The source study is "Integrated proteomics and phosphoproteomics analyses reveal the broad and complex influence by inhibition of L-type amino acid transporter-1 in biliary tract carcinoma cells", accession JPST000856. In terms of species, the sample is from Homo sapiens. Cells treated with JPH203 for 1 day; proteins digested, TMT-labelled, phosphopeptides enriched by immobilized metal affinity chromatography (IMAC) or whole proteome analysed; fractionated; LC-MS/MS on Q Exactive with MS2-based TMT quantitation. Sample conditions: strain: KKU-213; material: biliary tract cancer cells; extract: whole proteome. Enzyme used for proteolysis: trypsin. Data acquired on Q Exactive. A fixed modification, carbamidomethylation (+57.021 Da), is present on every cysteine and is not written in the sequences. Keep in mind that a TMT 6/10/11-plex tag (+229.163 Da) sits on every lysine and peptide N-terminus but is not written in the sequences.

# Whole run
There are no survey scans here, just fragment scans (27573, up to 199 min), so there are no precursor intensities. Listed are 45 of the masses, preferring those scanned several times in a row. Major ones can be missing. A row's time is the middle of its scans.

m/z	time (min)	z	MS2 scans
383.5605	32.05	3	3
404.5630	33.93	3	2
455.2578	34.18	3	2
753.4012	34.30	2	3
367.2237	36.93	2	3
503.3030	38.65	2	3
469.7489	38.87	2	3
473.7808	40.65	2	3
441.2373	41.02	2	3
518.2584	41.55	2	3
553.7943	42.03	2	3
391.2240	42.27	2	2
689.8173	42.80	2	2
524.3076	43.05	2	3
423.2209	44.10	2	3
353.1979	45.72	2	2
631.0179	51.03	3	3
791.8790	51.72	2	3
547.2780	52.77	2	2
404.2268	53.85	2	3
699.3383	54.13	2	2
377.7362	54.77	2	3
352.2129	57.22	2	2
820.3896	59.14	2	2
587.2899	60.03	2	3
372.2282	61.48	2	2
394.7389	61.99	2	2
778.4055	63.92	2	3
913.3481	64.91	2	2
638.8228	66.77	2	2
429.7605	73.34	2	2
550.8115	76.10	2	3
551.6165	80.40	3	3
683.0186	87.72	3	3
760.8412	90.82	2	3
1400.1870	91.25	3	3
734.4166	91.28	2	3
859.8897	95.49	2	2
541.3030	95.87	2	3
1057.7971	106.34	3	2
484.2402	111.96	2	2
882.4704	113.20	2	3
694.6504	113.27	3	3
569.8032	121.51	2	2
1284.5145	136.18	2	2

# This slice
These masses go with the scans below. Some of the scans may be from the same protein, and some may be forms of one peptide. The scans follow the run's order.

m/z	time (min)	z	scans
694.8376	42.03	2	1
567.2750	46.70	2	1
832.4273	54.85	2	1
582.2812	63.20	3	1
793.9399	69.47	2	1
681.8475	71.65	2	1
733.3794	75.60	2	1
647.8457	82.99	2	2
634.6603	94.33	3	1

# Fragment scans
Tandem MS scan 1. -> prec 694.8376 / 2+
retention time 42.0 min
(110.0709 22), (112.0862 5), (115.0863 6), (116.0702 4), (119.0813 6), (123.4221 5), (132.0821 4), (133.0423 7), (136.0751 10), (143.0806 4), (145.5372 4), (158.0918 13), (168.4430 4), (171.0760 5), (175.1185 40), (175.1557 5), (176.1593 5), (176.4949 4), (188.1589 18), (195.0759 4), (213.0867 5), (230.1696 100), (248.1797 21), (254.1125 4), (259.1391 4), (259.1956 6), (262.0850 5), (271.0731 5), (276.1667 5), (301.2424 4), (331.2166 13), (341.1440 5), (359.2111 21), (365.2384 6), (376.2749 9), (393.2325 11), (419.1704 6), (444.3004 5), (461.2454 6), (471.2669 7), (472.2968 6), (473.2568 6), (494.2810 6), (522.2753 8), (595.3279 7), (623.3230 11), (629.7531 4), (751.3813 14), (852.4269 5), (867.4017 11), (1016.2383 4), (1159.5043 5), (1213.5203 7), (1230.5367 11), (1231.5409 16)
Proposed peptide: YETQTTCTR [secure]
From: Mdm2-binding protein (MTBP, Q96DY7)
Annotated peaks: y(1) = 175.1185, y(2) = 276.1667, y(7) = 867.4017, b(1) = 393.2325, b(2) = 522.2753, b(3) = 623.3230, b(4) = 751.3813, b(5) = 852.4269, y(1)-17 = 158.0918, y(2)-17 = 259.1391, y(3)-17 = 419.1704, a(1) = 365.2384, a(2) = 494.2810, a(3) = 595.3279, R-17 immonium = 112.0862, C(cam) immonium = 133.0423, Y immonium = 136.0751, whole tag = 230.1696

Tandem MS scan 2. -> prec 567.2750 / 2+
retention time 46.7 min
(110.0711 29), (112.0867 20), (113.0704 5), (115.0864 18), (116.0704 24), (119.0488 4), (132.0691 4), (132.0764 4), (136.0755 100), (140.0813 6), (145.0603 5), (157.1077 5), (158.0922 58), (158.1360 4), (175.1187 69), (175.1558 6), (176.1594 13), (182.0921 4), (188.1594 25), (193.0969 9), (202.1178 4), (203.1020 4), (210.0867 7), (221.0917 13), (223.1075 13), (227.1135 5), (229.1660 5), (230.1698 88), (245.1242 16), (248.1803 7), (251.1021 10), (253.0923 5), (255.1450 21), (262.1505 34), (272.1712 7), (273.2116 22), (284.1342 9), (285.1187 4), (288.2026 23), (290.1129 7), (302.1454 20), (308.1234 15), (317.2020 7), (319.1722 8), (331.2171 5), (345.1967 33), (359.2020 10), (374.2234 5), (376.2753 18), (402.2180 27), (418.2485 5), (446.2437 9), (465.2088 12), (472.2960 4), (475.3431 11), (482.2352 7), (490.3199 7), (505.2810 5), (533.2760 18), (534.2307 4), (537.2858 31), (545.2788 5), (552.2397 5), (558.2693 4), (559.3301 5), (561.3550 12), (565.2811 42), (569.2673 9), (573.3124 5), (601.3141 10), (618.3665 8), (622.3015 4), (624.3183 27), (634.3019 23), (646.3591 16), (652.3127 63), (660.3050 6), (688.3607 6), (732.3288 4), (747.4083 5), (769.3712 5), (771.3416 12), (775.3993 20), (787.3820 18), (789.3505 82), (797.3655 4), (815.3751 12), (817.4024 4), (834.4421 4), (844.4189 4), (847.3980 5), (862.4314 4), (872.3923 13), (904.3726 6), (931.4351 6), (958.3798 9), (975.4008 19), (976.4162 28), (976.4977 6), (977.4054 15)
Proposed peptide: DGYSYGSR [secure]
From: Serine/arginine-rich splicing factor 6 (SRSF6, Q13247)
Annotated peaks: y(1) = 175.1187, y(2) = 262.1505, y(3) = 319.1722, y(4) = 482.2352, y(5) = 569.2673, y(6) = 732.3288, y(7) = 789.3505, b(1) = 345.1967, b(2) = 402.2180, b(3) = 565.2811, b(4) = 652.3127, b(5) = 815.3751, b(6) = 872.3923, y(1)-18 = 157.1077, y(1)-17 = 158.0922, y(2)-17 = 245.1242, y(3)-17 = 302.1454, y(4)-17 = 465.2088, y(5)-17 = 552.2397, y(7)-18 = 771.3416, b(4)-18 = 634.3019, b(5)-18 = 797.3655, a(1) = 317.2020, a(2) = 374.2234, a(3) = 537.2858, a(4) = 624.3183, a(5) = 787.3820, prec-18^2 = 558.2693, int(GS) = 145.0603, int(GY-28) = 193.0969, int(GY) = 221.0917, int(YS-28) = 223.1075, int(YS) = 251.1021, int(GYS-18) = 290.1129, int(GYS) = 308.1234, R-17 immonium = 112.0867, Y immonium = 136.0755, whole tag = 230.1698

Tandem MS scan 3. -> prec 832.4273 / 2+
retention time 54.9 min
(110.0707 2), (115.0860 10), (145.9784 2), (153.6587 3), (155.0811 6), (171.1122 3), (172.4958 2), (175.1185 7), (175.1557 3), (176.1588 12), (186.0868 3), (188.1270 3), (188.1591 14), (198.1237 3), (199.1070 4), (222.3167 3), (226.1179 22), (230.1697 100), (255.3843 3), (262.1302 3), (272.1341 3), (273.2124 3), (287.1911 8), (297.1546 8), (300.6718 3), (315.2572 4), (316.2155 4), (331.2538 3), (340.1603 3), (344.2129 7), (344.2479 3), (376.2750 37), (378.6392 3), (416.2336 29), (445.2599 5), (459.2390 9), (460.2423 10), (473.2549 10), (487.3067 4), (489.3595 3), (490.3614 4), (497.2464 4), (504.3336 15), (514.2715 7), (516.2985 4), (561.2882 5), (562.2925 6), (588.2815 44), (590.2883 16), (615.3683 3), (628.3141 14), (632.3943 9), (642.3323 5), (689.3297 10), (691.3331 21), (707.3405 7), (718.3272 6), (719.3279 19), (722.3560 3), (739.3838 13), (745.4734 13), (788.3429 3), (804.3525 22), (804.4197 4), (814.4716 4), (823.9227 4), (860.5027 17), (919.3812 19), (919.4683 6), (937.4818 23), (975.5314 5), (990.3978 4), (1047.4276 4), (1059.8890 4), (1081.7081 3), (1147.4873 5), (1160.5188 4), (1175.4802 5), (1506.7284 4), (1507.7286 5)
Proposed peptide: GGEDTN(deam)DLQQK [secure]
From: Protein Wiz (WIZ, O95785)
Annotated peaks: y(1) = 376.2750, y(2) = 504.3336, y(3) = 632.3943, y(4) = 745.4734, y(5) = 860.5027, y(6) = 975.5314, b(1) = 287.1911, b(2) = 344.2129, b(3) = 473.2549, b(4) = 588.2815, b(5) = 689.3297, b(6) = 804.3525, b(7) = 919.3812, b(9) = 1160.5188, y(2)-17 = 487.3067, y(3)-17 = 615.3683, a(2) = 316.2155, a(3) = 445.2599, prec-17^2 = 823.9227, whole tag = 230.1697

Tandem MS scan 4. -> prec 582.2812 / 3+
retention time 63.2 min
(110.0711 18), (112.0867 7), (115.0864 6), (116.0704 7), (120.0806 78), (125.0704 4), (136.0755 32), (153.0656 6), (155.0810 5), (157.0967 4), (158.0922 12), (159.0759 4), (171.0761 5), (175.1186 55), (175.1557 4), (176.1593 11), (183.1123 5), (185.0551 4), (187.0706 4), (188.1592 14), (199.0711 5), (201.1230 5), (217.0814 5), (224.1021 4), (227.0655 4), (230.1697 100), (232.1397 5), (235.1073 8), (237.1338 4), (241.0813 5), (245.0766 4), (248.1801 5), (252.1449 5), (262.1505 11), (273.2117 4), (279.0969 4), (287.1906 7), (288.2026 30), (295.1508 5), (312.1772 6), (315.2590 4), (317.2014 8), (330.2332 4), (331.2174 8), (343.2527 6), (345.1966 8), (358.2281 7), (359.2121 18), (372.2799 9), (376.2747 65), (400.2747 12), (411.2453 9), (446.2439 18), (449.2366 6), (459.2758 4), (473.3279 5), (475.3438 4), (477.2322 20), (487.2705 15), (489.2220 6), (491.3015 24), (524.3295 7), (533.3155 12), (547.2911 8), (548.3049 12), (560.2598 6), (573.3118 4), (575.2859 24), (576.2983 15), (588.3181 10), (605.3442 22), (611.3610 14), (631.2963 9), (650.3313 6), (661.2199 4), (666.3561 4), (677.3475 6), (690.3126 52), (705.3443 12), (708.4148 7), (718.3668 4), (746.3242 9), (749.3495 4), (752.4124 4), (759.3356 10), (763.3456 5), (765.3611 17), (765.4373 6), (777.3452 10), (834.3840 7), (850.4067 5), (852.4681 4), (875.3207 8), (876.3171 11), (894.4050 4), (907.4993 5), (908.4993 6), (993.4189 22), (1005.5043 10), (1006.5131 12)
Proposed peptide: ESEDSTDFNDK [secure]
From: Small ribosomal subunit protein uS2m (MRPS2, Q9Y399)
Annotated peaks: y(1) = 376.2747, y(2) = 491.3015, y(3) = 605.3442, y(4) = 752.4124, b(1) = 359.2121, b(2) = 446.2439, b(3) = 575.2859, b(4) = 690.3126, b(5) = 777.3452, b(7) = 993.4189, y(3)-17 = 588.3181, y(5)-17 = 850.4067, b(5)-18 = 759.3356, a(1) = 331.2174, a(3) = 547.2911, a(5) = 749.3495, F immonium = 120.0806, whole tag = 230.1697

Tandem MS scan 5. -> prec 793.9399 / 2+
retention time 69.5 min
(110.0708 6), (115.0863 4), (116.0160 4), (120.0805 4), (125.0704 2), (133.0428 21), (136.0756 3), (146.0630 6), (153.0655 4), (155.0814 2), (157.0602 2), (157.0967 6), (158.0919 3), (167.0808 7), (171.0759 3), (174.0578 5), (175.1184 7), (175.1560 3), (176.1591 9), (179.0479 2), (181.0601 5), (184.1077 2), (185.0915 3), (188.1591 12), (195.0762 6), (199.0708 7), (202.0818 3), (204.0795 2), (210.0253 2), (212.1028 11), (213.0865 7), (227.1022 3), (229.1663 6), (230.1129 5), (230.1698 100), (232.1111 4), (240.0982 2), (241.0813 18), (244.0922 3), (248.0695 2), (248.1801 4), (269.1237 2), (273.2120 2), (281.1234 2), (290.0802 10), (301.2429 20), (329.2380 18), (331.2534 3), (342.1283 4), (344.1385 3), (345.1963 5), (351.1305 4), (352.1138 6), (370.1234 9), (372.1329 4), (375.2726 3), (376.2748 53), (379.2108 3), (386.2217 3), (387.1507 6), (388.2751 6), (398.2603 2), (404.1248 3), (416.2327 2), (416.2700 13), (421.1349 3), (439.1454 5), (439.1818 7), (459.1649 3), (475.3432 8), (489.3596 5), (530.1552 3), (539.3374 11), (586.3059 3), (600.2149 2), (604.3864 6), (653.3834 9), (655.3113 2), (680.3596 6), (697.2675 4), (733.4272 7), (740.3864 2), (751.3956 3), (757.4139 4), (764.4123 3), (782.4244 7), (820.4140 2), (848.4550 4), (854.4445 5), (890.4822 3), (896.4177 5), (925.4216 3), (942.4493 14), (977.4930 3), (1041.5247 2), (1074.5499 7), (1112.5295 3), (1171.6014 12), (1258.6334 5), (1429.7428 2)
Proposed peptide: VSPPEDEEVK [secure]
From: SURP and G-patch domain-containing protein 1 (SUGP1, Q8IWZ8)
Annotated peaks: y(1) = 376.2748, y(2) = 475.3432, y(3) = 604.3864, y(4) = 733.4272, y(5) = 848.4550, y(6) = 977.4930, y(7) = 1074.5499, y(8) = 1171.6014, y(8)^2 = 586.3059, y(9) = 1258.6334, b(1) = 329.2380, b(2) = 416.2700, b(6) = 854.4445, b(8) = 1112.5295, b(2)-18 = 398.2603, a(1) = 301.2429, a(2) = 388.2751, int(PED) = 342.1283, int(PPED) = 439.1818, int(PEDEE) = 600.2149, int(PPEDEE) = 697.2675, whole tag = 230.1698

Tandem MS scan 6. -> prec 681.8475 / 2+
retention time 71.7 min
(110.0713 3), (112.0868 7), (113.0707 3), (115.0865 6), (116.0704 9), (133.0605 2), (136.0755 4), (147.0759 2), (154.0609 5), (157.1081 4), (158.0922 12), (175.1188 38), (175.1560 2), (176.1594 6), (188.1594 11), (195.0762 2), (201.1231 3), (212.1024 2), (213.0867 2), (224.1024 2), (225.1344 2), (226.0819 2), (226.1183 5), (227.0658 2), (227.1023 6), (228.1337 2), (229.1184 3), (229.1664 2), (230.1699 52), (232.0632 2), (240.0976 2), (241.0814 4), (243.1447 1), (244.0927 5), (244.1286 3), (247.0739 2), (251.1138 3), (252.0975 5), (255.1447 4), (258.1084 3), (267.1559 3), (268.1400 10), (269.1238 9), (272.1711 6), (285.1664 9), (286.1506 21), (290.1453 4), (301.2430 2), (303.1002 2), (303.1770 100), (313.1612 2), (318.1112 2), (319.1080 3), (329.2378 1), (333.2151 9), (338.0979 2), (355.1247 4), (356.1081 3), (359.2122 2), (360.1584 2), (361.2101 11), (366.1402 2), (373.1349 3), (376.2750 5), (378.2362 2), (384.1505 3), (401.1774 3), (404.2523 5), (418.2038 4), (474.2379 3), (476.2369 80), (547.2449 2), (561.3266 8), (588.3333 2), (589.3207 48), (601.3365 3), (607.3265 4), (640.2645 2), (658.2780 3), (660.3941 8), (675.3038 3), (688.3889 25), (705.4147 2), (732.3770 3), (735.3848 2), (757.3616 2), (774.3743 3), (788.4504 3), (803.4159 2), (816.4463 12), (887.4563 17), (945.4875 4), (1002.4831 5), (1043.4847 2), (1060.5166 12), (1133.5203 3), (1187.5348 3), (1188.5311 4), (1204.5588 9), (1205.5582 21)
Proposed peptide: MDLVQEDQR [secure]
From: Ras-related GTP-binding protein A (RRAGA, Q7L523) (or a close relative)
Annotated peaks: y(1) = 175.1188, y(2) = 303.1770, y(3) = 418.2038, y(4) = 547.2449, y(5) = 675.3038, y(6) = 774.3743, y(7) = 887.4563, y(8) = 1002.4831, b(1) = 361.2101, b(2) = 476.2369, b(3) = 589.3207, b(4) = 688.3889, b(5) = 816.4463, b(6) = 945.4875, b(7) = 1060.5166, y(1)-18 = 157.1081, y(1)-17 = 158.0922, y(2)-18 = 285.1664, y(2)-17 = 286.1506, y(3)-17 = 401.1774, y(5)-17 = 658.2780, b(7)-17 = 1043.4847, a(1) = 333.2151, a(3) = 561.3266, a(4) = 660.3941, a(5) = 788.4504, int(DL-28) = 201.1231, int(VQ) = 228.1337, int(DL) = 229.1184, int(QE-18) = 240.0976, int(DQ) = 244.0927, int(QE) = 258.1084, int(QED-18) = 355.1247, int(QED) = 373.1349, R-17 immonium = 112.0868, whole tag = 230.1699

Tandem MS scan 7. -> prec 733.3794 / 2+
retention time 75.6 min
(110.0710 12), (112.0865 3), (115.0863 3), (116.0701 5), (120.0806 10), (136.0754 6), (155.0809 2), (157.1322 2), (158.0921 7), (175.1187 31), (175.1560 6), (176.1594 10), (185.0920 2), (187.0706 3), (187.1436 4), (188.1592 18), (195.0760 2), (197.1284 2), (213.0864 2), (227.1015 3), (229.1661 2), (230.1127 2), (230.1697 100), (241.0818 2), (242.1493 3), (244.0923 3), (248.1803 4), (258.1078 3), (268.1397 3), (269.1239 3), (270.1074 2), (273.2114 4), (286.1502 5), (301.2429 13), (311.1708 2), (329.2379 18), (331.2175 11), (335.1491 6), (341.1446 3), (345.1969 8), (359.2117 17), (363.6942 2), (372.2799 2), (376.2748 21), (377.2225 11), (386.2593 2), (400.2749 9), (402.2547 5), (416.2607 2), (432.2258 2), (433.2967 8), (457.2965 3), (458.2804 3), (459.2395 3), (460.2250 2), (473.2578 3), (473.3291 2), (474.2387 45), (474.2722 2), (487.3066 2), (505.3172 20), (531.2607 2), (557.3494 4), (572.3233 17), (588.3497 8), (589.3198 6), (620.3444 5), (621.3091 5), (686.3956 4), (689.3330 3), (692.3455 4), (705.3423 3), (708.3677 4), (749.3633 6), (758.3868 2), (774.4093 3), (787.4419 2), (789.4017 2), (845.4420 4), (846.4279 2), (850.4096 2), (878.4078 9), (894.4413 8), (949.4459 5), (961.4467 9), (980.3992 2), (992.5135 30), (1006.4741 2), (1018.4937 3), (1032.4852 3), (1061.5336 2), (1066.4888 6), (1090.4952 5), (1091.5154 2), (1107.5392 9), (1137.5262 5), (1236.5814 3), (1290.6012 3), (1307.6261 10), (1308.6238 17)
Proposed peptide: EN(deam)FAGEATLQR [secure]
From: Apolipoprotein B-100 (APOB, P04114)
Annotated peaks: y(1) = 175.1187, y(3) = 416.2607, y(5) = 588.3497, y(7) = 774.4093, y(8) = 845.4420, y(9) = 992.5135, y(10) = 1107.5392, b(1) = 359.2117, b(2) = 474.2387, b(3) = 621.3091, b(4) = 692.3455, b(5) = 749.3633, b(6) = 878.4078, b(7) = 949.4459, y(1)-17 = 158.0921, y(2)-17 = 286.1502, b(8)-18 = 1032.4852, a(1) = 331.2175, a(6) = 850.4096, int(AGE) = 258.1078, R-17 immonium = 112.0865, F immonium = 120.0806, whole tag = 230.1697

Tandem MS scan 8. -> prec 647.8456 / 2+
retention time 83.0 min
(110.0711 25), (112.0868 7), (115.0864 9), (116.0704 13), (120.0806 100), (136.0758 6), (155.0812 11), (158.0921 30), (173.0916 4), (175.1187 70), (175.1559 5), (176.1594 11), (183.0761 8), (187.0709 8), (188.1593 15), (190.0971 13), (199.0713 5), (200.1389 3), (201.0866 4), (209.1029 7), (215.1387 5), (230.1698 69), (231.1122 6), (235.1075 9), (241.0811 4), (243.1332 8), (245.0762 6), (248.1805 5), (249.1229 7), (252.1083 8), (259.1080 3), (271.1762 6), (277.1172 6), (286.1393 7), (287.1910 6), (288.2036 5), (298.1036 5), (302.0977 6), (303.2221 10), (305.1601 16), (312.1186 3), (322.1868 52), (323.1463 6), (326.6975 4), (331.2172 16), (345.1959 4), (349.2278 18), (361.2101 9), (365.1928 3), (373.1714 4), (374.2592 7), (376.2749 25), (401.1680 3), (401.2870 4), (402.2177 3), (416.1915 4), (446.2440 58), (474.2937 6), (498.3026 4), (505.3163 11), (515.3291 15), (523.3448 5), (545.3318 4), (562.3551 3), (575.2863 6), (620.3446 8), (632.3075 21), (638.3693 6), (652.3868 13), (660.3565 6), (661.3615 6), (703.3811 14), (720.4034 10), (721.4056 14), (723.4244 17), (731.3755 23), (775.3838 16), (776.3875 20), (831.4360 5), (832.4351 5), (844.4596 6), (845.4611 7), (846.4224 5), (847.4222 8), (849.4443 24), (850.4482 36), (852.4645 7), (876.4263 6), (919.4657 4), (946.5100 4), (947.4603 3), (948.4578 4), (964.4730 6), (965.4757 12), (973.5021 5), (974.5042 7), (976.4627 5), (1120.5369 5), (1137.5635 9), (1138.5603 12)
Proposed peptide: TN(deam)EGVIEFR [secure]
From: Serine/arginine-rich splicing factor 6 (SRSF6, Q13247)
Annotated peaks: y(1) = 175.1187, y(2) = 322.1868, y(6) = 720.4034, y(7) = 849.4443, y(8) = 964.4730, b(1) = 331.2172, b(2) = 446.2440, b(3) = 575.2863, b(4) = 632.3075, b(5) = 731.3755, b(6) = 844.4596, b(7) = 973.5021, y(1)-17 = 158.0921, y(2)-17 = 305.1601, y(6)-17 = 703.3811, y(7)-18 = 831.4360, a(1) = 303.2221, int(EG) = 187.0709, int(IE-28) = 215.1387, int(IE) = 243.1332, int(N(deam)E) = 245.0762, int(EF-28) = 249.1229, int(EF-18) = 259.1080, int(EF) = 277.1172, int(EGV) = 286.1393, int(N(deam)EG) = 302.0977, int(N(deam)EGV) = 401.1680, R-17 immonium = 112.0868, F immonium = 120.0806, whole tag = 230.1698

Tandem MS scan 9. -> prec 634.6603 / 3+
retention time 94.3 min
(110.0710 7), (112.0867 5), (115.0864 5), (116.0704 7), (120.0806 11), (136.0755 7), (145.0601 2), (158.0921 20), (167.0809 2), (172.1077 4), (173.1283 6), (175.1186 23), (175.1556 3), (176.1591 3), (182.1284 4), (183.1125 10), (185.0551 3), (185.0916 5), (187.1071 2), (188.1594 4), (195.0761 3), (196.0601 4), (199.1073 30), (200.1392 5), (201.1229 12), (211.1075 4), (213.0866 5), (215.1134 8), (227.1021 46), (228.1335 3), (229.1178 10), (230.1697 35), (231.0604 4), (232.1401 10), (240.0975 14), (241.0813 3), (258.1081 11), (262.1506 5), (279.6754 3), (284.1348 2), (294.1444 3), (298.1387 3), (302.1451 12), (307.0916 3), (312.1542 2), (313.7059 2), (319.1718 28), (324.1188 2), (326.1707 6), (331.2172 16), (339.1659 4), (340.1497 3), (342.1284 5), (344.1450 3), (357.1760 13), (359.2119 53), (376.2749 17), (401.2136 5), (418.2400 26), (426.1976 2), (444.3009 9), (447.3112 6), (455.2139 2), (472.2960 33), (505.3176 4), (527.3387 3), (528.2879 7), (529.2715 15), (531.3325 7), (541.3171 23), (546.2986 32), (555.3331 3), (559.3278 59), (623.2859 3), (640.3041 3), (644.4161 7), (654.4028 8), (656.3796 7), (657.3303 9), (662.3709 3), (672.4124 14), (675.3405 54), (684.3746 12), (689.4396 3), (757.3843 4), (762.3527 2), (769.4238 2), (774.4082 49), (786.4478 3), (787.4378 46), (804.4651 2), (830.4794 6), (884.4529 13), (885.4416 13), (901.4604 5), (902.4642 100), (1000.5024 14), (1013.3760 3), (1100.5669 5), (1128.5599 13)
Proposed peptide: ELSLDDPEVEQVSGR [secure]
From: Alanyl-tRNA editing protein Aarsd1 (AARSD1, Q9BTE6)
Annotated peaks: y(1) = 175.1186, y(2) = 232.1401, y(3) = 319.1718, y(4) = 418.2400, y(5) = 546.2986, y(6) = 675.3405, y(7) = 774.4082, y(9) = 1000.5024, b(1) = 359.2119, b(2) = 472.2960, b(3) = 559.3278, b(4) = 672.4124, b(5) = 787.4378, b(6) = 902.4642, b(8) = 1128.5599, y(1)-17 = 158.0921, y(2)-17 = 215.1134, y(3)-17 = 302.1451, y(4)-17 = 401.2136, y(5)-18 = 528.2879, y(5)-17 = 529.2715, y(6)-18 = 657.3303, y(7)-17 = 757.3843, y(8)-18 = 885.4416, b(3)-18 = 541.3171, b(4)-18 = 654.4028, b(5)-18 = 769.4238, b(6)-18 = 884.4529, a(1) = 331.2172, a(2) = 444.3009, a(3) = 531.3325, a(4) = 644.4161, a(8) = 1100.5669, int(SG) = 145.0601, int(LS-28) = 173.1283, int(LS-18) = 183.1125, int(DP-28) = 185.0916, int(VS) = 187.1071, int(PE-28) = 199.1073, int(QV-28) = 200.1392, int(LS) = 201.1229, int(DP) = 213.0866, int(PE) = 227.1021, int(QV) = 228.1335, int(LD) = 229.1178, int(DD) = 231.0604, int(EQ-18) = 240.0975, int(EQ) = 258.1081, int(DPE-18) = 324.1188, int(PEV) = 326.1707, int(VEQ-18) = 339.1659, int(DPE) = 342.1284, int(LDD) = 344.1450, int(VEQ) = 357.1760, int(PEVE) = 455.2139, R-17 immonium = 112.0867, whole tag = 230.1697

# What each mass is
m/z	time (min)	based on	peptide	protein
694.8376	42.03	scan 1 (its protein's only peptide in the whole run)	YETQTTCTR	MTBP (rests on one peptide)
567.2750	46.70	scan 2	DGYSYGSR	SRSF6
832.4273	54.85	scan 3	GGEDTN(deam)DLQQK	WIZ
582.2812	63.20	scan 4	ESEDSTDFNDK	MRPS2
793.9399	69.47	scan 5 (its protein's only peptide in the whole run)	VSPPEDEEVK	SUGP1 (rests on one peptide)
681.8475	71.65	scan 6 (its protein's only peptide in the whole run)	MDLVQEDQR	RRAGA (or a close relative) (rests on one peptide)
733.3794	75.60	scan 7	EN(deam)FAGEATLQR	APOB
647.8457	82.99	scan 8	TN(deam)EGVIEFR	SRSF6
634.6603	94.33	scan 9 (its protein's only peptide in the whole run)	ELSLDDPEVEQVSGR	AARSD1 (rests on one peptide)

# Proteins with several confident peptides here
- Scans 2 and 8: 2 peptides of Serine/arginine-rich splicing factor 6 (SRSF6, Q13247). These scans cover residues 78-85 and 146-154 of its 344 residues.